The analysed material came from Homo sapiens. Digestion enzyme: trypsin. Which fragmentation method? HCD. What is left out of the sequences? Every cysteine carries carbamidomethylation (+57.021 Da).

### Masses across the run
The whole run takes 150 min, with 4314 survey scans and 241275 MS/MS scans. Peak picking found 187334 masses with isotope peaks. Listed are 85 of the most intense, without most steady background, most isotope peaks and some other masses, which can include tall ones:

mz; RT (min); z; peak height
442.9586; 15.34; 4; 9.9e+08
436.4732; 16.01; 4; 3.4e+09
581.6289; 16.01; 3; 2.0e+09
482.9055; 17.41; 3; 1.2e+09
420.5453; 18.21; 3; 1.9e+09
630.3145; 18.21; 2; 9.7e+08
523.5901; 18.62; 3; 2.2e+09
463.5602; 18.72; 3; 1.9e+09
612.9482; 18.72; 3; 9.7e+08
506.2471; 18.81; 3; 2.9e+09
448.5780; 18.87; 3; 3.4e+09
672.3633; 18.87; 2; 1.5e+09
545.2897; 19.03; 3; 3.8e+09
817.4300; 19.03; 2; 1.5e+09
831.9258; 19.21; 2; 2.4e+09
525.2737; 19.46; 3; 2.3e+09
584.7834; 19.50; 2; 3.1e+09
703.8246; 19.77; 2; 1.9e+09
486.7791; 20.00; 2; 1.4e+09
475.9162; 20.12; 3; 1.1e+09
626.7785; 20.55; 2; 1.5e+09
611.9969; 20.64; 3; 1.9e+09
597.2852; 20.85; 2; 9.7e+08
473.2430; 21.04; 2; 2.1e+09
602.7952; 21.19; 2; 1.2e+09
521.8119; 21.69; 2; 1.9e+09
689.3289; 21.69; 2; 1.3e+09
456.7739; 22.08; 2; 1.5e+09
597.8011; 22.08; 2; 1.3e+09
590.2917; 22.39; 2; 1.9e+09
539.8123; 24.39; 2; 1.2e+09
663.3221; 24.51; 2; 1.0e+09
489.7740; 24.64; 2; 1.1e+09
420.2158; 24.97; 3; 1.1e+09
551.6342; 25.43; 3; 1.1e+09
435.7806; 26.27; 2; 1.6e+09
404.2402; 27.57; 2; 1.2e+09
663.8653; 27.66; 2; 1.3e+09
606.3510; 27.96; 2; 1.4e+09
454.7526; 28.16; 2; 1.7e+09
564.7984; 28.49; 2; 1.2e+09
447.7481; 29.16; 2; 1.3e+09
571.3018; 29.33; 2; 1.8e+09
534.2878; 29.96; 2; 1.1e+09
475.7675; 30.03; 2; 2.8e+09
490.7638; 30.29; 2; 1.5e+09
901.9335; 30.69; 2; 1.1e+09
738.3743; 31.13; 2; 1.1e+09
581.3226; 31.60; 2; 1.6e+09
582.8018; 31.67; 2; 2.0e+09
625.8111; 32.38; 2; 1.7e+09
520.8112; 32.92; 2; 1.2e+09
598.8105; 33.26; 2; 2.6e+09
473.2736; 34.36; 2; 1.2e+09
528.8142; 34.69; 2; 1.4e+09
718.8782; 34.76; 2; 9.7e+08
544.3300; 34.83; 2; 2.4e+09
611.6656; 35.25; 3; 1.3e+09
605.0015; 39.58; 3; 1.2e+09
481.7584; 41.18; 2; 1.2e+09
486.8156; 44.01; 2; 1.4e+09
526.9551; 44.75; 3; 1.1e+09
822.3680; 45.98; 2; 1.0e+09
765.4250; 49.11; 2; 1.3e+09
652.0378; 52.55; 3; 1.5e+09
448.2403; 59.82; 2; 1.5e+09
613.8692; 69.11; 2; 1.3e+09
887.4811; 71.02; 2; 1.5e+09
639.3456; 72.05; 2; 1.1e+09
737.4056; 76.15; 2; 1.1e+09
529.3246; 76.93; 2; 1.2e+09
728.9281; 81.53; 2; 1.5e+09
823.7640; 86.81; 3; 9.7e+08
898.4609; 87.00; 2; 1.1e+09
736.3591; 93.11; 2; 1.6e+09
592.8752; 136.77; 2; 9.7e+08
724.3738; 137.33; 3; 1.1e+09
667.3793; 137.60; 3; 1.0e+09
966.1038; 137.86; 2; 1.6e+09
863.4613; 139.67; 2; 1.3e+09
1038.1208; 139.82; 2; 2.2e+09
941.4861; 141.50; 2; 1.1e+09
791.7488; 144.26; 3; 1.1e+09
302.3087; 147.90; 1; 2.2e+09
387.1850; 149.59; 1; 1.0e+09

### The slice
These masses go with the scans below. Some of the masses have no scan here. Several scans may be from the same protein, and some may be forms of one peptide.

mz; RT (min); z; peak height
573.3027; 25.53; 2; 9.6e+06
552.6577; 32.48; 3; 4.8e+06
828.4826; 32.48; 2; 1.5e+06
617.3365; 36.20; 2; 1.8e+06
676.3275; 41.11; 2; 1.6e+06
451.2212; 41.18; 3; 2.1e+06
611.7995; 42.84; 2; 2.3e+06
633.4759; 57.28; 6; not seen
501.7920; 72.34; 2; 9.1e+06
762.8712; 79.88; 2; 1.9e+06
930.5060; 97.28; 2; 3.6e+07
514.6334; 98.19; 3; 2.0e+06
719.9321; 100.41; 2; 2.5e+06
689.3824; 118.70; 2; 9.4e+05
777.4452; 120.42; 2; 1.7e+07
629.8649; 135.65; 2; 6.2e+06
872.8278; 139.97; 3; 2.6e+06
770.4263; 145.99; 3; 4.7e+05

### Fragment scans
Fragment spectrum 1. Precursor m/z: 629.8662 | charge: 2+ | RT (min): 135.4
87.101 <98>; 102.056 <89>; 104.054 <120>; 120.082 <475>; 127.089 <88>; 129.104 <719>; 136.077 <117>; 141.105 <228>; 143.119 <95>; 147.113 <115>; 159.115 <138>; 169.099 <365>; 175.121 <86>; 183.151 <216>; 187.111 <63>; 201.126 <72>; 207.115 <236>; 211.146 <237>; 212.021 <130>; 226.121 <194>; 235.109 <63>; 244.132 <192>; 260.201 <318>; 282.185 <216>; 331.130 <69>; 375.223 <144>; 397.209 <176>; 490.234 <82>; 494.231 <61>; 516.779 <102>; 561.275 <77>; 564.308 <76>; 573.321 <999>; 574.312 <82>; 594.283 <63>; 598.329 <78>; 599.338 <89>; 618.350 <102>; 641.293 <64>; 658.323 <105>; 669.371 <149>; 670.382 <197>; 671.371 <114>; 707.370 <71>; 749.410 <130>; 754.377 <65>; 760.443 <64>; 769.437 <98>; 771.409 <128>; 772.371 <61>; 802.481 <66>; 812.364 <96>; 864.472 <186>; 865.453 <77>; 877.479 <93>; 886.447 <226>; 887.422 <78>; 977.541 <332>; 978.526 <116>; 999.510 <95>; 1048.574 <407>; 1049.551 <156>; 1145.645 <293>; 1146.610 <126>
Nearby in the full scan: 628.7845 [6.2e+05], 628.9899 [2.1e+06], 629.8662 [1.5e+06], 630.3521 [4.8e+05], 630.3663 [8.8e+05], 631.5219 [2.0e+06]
Assignment: IPALDNFLDKL
Match confidence: 0.99
Marked peaks: {"573.32": "y10++", "120.08": "F immonium", "1048.57": "y9", "977.54": "y8", "260.20": "y2", "1145.65": "y10", "211.15": "b2", "282.19": "b3", "183.15": "a2", "397.21": "int PALD", "375.22": "y3", "749.41": "y6", "771.41": "b7", "658.32": "int PALDNF", "618.35": "y5-NH3", "999.51": "b9", "490.23": "int LDNF", "564.31": "b10++", "754.38": "b7-NH3"}

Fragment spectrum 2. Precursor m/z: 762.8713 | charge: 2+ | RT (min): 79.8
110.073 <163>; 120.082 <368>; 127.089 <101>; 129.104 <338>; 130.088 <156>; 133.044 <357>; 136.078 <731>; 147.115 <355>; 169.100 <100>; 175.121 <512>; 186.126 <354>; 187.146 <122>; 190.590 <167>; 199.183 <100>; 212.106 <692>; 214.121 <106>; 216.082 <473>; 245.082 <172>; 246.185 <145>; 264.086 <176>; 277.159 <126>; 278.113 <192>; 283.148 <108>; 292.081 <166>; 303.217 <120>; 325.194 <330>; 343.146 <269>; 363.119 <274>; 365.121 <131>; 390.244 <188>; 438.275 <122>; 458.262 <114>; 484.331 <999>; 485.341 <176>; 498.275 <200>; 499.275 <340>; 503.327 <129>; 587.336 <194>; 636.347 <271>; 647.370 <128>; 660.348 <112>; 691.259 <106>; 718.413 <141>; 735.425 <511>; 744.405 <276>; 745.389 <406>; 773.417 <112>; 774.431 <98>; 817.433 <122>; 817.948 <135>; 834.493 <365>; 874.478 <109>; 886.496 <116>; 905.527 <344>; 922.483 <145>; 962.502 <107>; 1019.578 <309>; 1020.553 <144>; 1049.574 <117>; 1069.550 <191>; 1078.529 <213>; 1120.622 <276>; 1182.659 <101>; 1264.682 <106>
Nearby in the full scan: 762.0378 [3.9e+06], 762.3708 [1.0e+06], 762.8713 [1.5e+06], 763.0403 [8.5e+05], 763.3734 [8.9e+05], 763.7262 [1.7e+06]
Assignment: DECTNAVVNFLSR
Match confidence: 0.99
Marked peaks: {"175.12": "y1", "735.43": "y6", "120.08": "F immonium", "834.49": "y7", "133.04": "C(cam) immonium", "905.53": "y8", "1019.58": "y9", "1120.62": "y10", "636.35": "y5", "245.08": "b2"}

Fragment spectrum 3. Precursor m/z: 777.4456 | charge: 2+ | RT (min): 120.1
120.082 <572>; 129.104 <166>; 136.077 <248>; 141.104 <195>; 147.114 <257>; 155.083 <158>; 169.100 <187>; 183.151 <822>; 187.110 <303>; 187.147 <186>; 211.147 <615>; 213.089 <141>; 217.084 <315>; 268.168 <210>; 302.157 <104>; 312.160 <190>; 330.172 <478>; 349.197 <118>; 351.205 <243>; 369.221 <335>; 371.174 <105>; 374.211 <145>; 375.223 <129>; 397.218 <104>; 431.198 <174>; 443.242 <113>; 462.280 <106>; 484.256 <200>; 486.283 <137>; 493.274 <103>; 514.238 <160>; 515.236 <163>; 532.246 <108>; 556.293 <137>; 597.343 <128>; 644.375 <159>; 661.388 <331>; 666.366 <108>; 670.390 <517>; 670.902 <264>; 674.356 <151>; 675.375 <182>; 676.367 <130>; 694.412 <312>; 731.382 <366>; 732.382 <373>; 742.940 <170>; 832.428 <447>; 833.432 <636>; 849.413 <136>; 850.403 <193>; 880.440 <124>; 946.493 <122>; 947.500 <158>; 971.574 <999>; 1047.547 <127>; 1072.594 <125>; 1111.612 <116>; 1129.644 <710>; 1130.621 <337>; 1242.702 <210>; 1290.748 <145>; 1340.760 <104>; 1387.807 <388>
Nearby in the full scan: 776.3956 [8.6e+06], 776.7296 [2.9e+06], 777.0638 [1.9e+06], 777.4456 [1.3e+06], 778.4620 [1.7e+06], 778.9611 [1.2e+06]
Assignment: DVPLGTPLCIIVEK
Match confidence: 0.99
Marked peaks: {"971.57": "y8", "1129.64": "y10", "670.39": "y12++", "661.39": "y12-H2O++", "187.11": "a2", "147.11": "y1", "268.17": "int PLG", "1242.70": "y11", "312.16": "b3", "129.10": "y1-H2O", "486.28": "y8++", "375.22": "y3", "597.34": "int PLCII", "1072.59": "y9", "1111.61": "y10-H2O", "371.17": "int PLC"}

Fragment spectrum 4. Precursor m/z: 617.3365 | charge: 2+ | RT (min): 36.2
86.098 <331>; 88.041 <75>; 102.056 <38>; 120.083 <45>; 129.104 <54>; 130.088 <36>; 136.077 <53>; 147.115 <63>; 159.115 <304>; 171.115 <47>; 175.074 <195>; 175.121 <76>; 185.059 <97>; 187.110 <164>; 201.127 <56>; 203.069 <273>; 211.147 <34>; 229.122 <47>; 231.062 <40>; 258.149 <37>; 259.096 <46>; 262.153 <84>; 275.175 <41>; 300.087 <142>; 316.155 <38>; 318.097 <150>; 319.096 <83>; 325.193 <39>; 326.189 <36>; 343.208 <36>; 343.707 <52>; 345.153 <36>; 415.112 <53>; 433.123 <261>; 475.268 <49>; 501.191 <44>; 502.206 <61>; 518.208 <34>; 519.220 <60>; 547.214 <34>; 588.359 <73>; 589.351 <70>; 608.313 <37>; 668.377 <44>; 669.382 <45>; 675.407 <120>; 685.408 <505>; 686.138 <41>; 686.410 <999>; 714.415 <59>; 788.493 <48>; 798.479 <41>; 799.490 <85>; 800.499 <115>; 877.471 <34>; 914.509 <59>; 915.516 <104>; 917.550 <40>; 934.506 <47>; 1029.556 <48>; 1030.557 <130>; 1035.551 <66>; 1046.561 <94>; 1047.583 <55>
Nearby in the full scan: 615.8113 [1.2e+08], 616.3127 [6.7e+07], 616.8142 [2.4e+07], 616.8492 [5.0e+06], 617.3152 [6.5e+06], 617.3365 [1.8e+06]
Assignment: TPTGYIESLPR
Match confidence: 0.75
Other possibilities: none of these 0.25
Marked peaks: {"86.10": "L/I immonium", "175.12": "y1", "1035.55": "y9", "714.42": "y6", "136.08": "Y immonium", "934.51": "y8", "171.12": "a2", "102.06": "E immonium", "608.31": "parent-H2O++", "877.47": "y7"}

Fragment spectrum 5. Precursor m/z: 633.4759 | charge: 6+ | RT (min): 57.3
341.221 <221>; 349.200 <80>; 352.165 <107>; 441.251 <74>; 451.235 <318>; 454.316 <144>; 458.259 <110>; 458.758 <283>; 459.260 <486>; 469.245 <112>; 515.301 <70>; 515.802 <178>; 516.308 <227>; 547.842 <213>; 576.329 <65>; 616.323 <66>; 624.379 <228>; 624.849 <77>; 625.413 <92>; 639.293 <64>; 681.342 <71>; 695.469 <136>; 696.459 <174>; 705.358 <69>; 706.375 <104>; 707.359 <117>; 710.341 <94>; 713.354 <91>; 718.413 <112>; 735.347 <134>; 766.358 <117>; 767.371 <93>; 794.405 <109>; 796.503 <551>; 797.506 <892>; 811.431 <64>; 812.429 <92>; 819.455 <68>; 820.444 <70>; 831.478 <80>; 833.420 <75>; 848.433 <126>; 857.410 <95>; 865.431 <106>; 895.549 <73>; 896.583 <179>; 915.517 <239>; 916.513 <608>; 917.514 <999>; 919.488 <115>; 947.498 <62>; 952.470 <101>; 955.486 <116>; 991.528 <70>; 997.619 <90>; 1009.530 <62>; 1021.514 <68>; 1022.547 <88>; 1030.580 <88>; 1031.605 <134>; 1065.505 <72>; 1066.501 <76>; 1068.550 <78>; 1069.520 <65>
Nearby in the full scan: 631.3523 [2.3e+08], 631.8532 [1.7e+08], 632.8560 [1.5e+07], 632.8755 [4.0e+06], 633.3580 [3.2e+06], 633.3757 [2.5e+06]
Assignment: VKDEYMVAEYAVEMPHSSVGGSHLEDASGEIHPPK
Match confidence: 0.60
Other possibilities: none of these 0.40
Marked peaks: {"341.22": "y3", "766.36": "b6", "865.43": "y17++", "952.47": "y19++", "713.35": "y21+++", "1066.50": "b9 iso1", "1065.51": "b9", "1069.52": "y21++"}

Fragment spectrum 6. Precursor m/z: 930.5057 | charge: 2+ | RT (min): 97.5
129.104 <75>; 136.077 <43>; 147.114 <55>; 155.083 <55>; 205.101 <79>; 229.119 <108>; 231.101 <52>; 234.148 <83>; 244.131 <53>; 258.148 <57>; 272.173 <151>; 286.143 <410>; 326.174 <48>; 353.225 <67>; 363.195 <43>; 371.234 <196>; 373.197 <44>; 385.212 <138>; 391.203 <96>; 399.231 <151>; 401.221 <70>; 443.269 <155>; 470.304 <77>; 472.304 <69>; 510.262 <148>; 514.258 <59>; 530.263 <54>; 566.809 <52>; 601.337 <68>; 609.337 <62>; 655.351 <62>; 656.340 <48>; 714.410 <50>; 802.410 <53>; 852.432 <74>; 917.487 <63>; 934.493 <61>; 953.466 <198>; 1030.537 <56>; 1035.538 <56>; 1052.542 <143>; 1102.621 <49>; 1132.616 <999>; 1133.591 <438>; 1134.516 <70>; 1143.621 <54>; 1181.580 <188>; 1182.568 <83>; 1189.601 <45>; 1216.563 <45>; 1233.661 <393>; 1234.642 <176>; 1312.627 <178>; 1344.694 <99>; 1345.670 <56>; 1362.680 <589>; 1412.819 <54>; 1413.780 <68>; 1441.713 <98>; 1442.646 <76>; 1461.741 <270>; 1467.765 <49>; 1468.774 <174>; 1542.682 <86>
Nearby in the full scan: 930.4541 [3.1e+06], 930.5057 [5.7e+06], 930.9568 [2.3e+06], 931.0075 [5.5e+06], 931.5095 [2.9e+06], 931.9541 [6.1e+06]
Assignment: LDGLVETPTGYIESLPR
Match confidence: 0.99
Marked peaks: {"1132.62": "y10", "1362.68": "y12", "286.14": "b3", "1233.66": "y11", "1461.74": "y13", "371.23": "a4", "399.23": "b4", "272.17": "y2", "385.21": "int DGLV", "229.12": "b2", "1344.69": "y12-H2O", "601.34": "y5", "917.49": "y8-NH3", "609.34": "b6-H2O", "934.49": "y8", "258.15": "a3", "1035.54": "y9", "1345.67": "y12-NH3", "566.81": "y10++", "231.10": "int ET", "714.41": "y6", "136.08": "Y immonium"}

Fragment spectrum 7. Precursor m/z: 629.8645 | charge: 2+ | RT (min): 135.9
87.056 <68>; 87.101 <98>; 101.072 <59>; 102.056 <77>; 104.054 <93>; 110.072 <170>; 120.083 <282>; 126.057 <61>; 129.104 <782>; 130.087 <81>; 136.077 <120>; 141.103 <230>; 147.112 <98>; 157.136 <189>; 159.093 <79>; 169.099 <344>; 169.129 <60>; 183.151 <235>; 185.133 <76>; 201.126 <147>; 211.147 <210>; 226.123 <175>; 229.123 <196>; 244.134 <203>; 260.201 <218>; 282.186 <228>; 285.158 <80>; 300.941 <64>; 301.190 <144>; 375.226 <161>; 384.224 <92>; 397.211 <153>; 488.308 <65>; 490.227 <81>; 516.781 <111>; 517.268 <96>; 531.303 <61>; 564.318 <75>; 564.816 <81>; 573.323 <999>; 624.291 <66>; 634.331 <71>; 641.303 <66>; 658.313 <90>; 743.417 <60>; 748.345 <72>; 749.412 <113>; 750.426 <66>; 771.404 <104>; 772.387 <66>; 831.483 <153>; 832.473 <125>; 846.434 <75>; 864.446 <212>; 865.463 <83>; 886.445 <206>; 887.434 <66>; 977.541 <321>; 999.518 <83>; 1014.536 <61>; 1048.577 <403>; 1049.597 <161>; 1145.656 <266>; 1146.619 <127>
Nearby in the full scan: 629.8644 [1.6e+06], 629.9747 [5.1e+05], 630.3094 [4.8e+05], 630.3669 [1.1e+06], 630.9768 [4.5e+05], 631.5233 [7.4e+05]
Same precursor as scan 1 and at about the same time. Shared peaks include that scan's b9, b10++, y2, y3, y6, y8, y9 and y10++.
Assignment: IPALDNFLDKL
Match confidence: 0.99
Marked peaks: {"573.32": "y10++", "1048.58": "y9", "977.54": "y8", "120.08": "F immonium", "183.15": "a2", "282.19": "b3", "260.20": "y2", "864.45": "y7", "211.15": "b2", "375.23": "y3", "397.21": "int PALD", "749.41": "y6", "771.40": "b7", "999.52": "b9", "564.82": "y10-NH3++", "846.43": "y7-H2O", "564.32": "b10++", "87.06": "N immonium", "488.31": "y4", "743.42": "a7"}

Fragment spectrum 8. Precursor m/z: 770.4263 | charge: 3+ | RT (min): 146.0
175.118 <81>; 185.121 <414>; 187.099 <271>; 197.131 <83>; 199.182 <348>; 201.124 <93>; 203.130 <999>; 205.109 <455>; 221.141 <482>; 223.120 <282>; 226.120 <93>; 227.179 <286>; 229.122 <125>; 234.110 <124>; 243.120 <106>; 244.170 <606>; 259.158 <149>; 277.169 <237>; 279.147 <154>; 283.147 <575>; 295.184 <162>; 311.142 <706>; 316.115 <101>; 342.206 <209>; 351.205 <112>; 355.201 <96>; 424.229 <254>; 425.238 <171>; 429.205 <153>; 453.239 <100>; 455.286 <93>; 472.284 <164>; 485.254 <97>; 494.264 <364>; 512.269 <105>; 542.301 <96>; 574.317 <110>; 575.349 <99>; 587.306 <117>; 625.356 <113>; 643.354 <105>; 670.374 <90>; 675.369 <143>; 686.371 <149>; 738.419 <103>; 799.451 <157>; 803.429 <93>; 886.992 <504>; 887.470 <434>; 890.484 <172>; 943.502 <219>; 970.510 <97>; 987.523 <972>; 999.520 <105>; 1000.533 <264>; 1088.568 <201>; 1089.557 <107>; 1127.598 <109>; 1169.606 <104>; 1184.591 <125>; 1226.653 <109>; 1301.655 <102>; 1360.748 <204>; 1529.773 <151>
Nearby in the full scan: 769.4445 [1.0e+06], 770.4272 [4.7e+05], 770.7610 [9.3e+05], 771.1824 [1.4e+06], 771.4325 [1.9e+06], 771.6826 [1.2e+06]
Assignment: YFILPDSLPLDTLLVDVEPK and a sodium ion in place of a proton (+21.982 Da), position not fixed by the fragments
Match confidence: 0.40
Other possibilities: none of these 0.60
Marked peaks: {"311.14": "b2", "244.17": "y2", "283.15": "a2", "886.99": "y16++", "424.23": "b3", "943.50": "y17++", "1360.75": "y12", "472.28": "y4", "799.45": "y7", "686.37": "y6", "587.31": "y5", "355.20": "y3-H2O"}

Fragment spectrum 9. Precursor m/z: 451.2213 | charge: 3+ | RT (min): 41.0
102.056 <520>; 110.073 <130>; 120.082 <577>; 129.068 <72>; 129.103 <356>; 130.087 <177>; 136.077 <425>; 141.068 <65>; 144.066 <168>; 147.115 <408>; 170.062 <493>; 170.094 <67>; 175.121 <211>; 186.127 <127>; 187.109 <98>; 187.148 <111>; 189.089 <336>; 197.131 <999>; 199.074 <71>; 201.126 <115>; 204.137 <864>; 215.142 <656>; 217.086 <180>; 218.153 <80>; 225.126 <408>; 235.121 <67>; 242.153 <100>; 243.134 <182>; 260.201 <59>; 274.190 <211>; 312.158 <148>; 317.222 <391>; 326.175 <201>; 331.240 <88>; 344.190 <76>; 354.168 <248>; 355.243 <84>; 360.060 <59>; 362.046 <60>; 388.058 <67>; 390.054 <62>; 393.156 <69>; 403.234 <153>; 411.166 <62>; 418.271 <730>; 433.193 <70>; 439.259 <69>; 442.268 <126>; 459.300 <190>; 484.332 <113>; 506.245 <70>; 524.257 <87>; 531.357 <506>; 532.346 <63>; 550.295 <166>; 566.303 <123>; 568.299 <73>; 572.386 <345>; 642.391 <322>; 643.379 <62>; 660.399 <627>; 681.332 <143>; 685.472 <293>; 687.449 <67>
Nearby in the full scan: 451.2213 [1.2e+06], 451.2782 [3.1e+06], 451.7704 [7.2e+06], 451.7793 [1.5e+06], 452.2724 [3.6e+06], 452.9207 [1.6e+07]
Assignment: DGHTLFDYEVR
Match confidence: 0.95
Marked peaks: {"120.08": "F immonium", "102.06": "E immonium", "136.08": "Y immonium", "274.19": "y2", "175.12": "y1", "403.23": "y3", "681.33": "y5", "110.07": "H immonium", "566.30": "y4", "524.26": "b5", "506.25": "b5-H2O", "393.16": "b4-H2O", "411.17": "b4"}

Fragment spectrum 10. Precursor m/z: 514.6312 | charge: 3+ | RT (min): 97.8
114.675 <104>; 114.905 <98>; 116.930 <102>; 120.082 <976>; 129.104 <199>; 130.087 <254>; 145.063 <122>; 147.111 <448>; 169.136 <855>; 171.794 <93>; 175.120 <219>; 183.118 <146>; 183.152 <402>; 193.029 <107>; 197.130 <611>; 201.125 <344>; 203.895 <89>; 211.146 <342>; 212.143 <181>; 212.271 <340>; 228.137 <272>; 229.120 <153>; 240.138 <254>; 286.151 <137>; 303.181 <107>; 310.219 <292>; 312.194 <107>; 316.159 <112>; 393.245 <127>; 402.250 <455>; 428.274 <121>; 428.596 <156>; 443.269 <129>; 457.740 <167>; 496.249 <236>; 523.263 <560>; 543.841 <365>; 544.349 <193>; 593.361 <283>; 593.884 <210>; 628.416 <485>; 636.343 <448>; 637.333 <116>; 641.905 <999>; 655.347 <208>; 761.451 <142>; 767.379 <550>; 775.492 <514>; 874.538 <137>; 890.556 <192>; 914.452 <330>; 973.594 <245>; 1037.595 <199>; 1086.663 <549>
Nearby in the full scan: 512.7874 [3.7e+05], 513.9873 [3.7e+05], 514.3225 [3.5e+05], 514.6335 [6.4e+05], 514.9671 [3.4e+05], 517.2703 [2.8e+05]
Assignment: RPPGDIMFLLVQR
Match confidence: 0.99
Marked peaks: {"120.08": "F immonium", "523.26": "b5", "767.38": "b7", "775.49": "y6", "628.42": "y5", "402.25": "y3", "636.34": "b6", "914.45": "b8", "175.12": "y1", "457.74": "b8++", "286.15": "y2-NH3", "303.18": "y2"}

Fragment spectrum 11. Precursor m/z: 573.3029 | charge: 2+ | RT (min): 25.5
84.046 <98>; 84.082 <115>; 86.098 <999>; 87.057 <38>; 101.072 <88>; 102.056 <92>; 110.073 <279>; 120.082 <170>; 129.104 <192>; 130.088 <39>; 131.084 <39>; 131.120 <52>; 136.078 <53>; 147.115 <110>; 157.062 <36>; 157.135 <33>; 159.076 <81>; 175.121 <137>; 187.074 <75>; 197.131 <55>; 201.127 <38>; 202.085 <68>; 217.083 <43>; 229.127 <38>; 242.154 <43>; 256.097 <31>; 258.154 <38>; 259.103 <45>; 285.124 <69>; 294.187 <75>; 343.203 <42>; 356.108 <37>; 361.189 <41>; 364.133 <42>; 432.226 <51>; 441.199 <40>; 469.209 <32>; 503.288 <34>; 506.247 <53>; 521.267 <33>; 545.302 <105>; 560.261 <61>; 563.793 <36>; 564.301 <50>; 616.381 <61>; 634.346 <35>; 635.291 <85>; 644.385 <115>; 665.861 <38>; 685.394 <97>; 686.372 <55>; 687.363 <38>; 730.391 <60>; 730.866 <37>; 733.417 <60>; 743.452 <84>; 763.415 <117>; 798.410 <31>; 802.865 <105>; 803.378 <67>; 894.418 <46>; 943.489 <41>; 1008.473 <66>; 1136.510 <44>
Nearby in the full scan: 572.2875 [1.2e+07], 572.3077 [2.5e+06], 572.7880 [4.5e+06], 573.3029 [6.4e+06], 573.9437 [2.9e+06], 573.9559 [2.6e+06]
Assignment: DASEVVLAGER
Match confidence: 0.99
Marked peaks: {"86.10": "L/I immonium", "175.12": "y1", "644.39": "y6", "545.30": "y5", "84.05": "E-H2O immonium", "102.06": "E immonium", "743.45": "y7", "159.08": "a2", "187.07": "b2", "432.23": "y4", "564.30": "parent-H2O++", "242.15": "int LAG", "361.19": "y3", "256.10": "b3-H2O"}

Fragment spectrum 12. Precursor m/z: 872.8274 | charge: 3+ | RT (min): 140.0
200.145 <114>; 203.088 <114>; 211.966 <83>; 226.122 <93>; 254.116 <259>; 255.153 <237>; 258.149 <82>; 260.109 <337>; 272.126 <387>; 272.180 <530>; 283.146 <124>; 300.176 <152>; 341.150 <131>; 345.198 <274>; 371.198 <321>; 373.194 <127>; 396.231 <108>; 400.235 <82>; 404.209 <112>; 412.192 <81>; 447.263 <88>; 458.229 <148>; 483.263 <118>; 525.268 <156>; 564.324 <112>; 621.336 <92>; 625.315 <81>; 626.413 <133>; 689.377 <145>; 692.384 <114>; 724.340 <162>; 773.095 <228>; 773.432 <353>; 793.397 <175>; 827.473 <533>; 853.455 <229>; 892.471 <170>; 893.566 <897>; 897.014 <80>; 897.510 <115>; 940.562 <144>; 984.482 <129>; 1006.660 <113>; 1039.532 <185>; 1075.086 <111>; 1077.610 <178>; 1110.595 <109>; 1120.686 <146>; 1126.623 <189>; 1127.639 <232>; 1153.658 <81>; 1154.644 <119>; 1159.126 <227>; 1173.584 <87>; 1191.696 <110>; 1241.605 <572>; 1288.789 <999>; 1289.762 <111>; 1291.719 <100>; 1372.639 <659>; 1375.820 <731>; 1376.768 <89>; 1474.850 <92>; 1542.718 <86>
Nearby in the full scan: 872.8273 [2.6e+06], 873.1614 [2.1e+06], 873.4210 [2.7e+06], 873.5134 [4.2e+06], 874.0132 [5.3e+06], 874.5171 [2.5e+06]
Assignment: WLPAGDALLQM(ox)ITIHLPSPVTAQK
Match confidence: 0.90
Marked peaks: {"827.47": "y8", "272.18": "a2", "773.43": "y22+++ iso1", "773.10": "y22+++", "1159.13": "y22++", "1077.61": "y10", "300.18": "b2", "940.56": "y9", "897.51": "y16++ iso1", "1075.09": "y20++", "1110.60": "y21++", "1291.72": "y12", "447.26": "y4", "258.15": "y2-NH3", "897.01": "y16++"}

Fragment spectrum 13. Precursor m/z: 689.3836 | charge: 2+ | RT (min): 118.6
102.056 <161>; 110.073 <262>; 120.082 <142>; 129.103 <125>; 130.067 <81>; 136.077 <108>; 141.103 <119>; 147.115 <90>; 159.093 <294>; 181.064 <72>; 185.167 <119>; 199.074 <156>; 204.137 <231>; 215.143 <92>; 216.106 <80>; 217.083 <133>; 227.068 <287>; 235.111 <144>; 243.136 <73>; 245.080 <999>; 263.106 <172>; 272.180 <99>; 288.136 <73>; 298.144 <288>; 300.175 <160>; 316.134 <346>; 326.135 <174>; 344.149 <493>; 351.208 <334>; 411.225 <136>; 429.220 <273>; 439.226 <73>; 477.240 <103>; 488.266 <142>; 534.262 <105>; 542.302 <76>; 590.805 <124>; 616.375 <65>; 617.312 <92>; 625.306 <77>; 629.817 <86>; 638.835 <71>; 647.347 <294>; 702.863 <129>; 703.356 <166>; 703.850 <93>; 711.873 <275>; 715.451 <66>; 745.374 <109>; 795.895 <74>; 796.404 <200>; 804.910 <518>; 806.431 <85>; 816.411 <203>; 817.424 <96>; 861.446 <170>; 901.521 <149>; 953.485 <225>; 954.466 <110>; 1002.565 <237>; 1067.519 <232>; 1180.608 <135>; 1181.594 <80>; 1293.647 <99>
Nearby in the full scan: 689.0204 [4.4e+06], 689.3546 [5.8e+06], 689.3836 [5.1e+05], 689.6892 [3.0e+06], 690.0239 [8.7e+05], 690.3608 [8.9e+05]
Assignment: DFITGEVISALGR
Match confidence: 0.90
Marked peaks: {"1002.57": "y10", "263.11": "b2", "102.06": "E immonium", "300.18": "y6-NH3++", "901.52": "y9", "235.11": "a2", "120.08": "F immonium", "534.26": "b5", "477.24": "b4", "715.45": "y7", "616.38": "y6"}
Probable second peptide in the scan: EDVIWELLNHAQEHFGK, charge 3, m/z 689.02; its peaks: y1 147.12, y2 204.14, b2 245.08, b3 344.15, y3 351.21, y4 488.27, y5 617.31, y6 745.37, y7 816.41, y9 1067.52

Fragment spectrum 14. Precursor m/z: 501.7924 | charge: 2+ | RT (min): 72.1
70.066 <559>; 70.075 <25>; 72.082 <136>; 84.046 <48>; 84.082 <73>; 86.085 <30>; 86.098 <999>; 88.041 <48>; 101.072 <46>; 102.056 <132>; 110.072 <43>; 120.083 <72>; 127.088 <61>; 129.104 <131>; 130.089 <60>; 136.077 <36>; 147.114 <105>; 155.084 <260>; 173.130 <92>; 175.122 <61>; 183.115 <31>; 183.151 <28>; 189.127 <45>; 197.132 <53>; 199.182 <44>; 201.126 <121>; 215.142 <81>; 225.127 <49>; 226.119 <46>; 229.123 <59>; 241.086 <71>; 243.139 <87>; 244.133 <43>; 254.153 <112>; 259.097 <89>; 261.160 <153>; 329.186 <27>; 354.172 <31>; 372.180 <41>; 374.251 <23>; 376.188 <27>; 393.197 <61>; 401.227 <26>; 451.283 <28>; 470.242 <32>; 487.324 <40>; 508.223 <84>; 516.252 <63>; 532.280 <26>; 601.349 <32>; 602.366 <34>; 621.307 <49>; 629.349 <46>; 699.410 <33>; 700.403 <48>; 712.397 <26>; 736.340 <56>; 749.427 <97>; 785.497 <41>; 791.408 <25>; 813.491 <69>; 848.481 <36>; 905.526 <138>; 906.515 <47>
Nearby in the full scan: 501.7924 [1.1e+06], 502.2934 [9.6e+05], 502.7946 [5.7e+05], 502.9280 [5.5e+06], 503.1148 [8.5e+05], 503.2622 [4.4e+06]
Assignment: PGVFDLINK
Match confidence: 0.99
Marked peaks: {"86.10": "L/I immonium", "70.07": "P immonium", "155.08": "b2", "261.16": "y2", "905.53": "y8", "72.08": "V immonium", "129.10": "y1-H2O", "201.13": "int DL-CO", "254.15": "b3", "147.11": "y1", "749.43": "y6", "84.08": "K-NH3 immonium", "120.08": "F immonium", "516.25": "b5", "127.09": "a2", "130.09": "y1-NH3", "229.12": "int DL", "88.04": "D immonium", "629.35": "b6", "244.13": "y2-NH3", "487.32": "y4", "602.37": "y5", "401.23": "b4", "374.25": "y3"}

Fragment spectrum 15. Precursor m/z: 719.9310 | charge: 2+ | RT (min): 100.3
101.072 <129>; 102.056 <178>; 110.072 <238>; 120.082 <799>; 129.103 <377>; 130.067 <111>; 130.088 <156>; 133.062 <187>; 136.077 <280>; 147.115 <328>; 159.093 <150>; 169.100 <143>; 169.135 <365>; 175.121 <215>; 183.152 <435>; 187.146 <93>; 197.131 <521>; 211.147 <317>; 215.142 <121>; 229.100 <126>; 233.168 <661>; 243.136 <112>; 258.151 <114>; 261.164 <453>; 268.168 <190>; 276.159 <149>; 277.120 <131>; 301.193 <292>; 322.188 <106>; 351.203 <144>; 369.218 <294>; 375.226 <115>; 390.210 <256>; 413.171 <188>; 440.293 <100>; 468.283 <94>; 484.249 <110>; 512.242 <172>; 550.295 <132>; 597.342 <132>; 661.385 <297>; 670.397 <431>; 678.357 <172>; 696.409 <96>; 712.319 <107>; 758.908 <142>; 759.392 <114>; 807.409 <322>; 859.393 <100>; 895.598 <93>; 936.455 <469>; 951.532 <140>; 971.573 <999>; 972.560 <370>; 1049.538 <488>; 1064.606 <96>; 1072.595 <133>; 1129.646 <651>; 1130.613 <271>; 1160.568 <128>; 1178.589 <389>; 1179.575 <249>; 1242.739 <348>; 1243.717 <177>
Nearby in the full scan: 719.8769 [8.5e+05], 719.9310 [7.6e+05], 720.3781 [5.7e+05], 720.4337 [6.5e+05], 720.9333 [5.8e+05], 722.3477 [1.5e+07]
Compared with scan 3, the neutral mass is about 115.03 Da lighter. Recurring here: that scan's y1, y3, y8, y9, y10 and y12++. Moved by the same mass: scan 3's b3 to 197.13 (b2 here).
Assignment: VPLGTPLCIIVEK
Match confidence: 0.99
Marked peaks: {"971.57": "y8", "1129.65": "y10", "197.13": "b2", "670.40": "y12++", "129.10": "y1-H2O", "169.14": "a2", "1242.74": "y11", "147.12": "y1", "661.39": "y12-H2O++", "369.22": "int PLGT", "268.17": "int PLG", "102.06": "E immonium", "130.09": "y1-NH3", "276.16": "y2", "951.53": "b9", "1072.60": "y9", "375.23": "y3", "258.15": "y2-H2O", "440.29": "a5", "1064.61": "b10", "468.28": "b5"}

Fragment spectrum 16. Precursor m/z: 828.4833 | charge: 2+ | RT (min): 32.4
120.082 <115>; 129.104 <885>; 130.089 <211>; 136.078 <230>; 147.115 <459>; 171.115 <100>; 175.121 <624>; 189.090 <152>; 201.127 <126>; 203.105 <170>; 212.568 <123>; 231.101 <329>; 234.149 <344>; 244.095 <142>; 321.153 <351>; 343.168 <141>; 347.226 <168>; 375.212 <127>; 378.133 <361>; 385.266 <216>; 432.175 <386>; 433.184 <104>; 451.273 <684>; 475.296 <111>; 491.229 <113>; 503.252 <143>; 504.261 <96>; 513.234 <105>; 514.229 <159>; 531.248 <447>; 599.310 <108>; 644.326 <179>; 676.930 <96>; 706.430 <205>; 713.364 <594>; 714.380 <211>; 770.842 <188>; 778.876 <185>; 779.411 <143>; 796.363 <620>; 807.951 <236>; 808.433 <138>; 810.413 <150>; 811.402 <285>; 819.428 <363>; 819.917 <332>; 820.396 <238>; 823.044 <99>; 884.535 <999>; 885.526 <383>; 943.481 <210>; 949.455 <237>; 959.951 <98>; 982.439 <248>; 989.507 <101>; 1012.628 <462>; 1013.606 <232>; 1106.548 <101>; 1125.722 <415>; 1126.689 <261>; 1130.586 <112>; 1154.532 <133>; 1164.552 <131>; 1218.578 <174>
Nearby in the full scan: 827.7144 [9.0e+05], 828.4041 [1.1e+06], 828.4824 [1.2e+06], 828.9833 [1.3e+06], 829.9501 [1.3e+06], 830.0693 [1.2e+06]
Assignment: STDQVIKPVNVGALSK
Match confidence: 0.99
Marked peaks: {"884.54": "y9", "129.10": "y1-H2O", "1012.63": "y10", "147.12": "y1", "531.25": "b5", "1125.72": "y11", "432.18": "b4", "234.15": "y2", "130.09": "y1-NH3", "644.33": "b6", "347.23": "y3", "514.23": "b5-NH3", "189.09": "b2", "503.25": "a5", "343.17": "int DQV", "475.30": "y5", "513.23": "b5-H2O", "676.93": "y13++"}

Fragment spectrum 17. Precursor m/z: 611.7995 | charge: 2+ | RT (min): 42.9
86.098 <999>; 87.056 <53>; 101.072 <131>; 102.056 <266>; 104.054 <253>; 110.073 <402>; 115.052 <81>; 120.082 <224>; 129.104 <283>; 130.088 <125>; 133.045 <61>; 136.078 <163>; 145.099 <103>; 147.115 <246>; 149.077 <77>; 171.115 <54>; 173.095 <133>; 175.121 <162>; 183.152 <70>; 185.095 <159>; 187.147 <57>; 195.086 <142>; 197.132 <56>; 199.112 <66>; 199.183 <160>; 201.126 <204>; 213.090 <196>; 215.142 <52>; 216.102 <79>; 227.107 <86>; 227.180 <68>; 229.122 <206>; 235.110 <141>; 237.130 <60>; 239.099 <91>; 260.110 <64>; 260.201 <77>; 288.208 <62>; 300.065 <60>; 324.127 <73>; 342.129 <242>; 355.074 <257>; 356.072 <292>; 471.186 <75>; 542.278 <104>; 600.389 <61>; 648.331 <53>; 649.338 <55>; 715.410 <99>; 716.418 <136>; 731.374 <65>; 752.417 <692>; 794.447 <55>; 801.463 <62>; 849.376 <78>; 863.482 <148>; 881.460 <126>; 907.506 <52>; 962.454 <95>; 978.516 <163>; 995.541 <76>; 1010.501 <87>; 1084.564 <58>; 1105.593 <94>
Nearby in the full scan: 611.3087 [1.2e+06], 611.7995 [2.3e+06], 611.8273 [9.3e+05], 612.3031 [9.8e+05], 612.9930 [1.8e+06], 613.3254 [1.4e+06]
Assignment: DPEEPIYFGR
Match confidence: 0.99
Marked peaks: {"86.10": "L/I immonium", "752.42": "y6", "102.06": "E immonium", "342.13": "b3", "120.08": "F immonium", "213.09": "b2", "136.08": "Y immonium", "175.12": "y1", "185.10": "a2", "881.46": "y7", "542.28": "y4", "1010.50": "y8"}

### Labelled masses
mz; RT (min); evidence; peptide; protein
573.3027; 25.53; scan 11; DASEVVLAGER; UHRF1
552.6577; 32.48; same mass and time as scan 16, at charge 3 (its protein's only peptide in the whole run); STDQVIKPVNVGALSK; TPST1 (rests on one peptide)
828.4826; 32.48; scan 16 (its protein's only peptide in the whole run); STDQVIKPVNVGALSK; TPST1 (rests on one peptide)
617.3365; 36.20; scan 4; TPTGYIESLPR (uncertain); NAP1L1, if the peptide is right
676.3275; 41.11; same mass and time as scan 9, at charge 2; DGHTLFDYEVR; UHRF1
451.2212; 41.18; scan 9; DGHTLFDYEVR; UHRF1
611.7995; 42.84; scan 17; DPEEPIYFGR; C1GALT1
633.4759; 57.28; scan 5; VKDEYMVAEYAVEMPHSSVGGSHLEDASGEIHPPK (uncertain); ZNF148, if the peptide is right
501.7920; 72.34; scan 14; PGVFDLINK; ECI2
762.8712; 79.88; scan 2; DECTNAVVNFLSR; ECI2
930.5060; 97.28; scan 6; LDGLVETPTGYIESLPR; NAP1L1
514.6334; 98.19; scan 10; RPPGDIMFLLVQR; USP39
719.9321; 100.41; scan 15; VPLGTPLCIIVEK; DLAT
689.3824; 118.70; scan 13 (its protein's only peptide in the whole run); DFITGEVISALGR; ABLIM3 (rests on one peptide)
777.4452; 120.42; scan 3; DVPLGTPLCIIVEK; DLAT
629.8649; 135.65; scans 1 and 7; IPALDNFLDKL; EEF2
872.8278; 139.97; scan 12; WLPAGDALLQM(ox)ITIHLPSPVTAQK; EEF2
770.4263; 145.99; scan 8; YFILPDSLPLDTLLVDVEPK + a sodium ion in place of a proton (+21.982 Da) (site open) (only a guess); SNRPD1, if the peptide is right

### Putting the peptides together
- Scans 1, 7 and 12: 2 peptides of Elongation factor 2 (EEF2, P13639). These scans cover residues 343-366 and 848-858 of its 858 residues.
- Scans 2 and 14: 2 peptides of Enoyl-CoA delta isomerase 2 (ECI2, O75521). These scans cover residues 82-90 and 378-390 of its 394 residues.
- Scans 3 and 15: 2 peptides of Dihydrolipoyllysine-residue acetyltransferase component of pyruvate dehydrogenase complex, mitochondrial (DLAT, P10515). These scans cover residues 283-296 of its 647 residues.
- Scans 9 and 11: 2 peptides of E3 ubiquitin-protein ligase UHRF1 (UHRF1, Q96T88). These scans cover residues 54-64 and 366-376 of its 793 residues.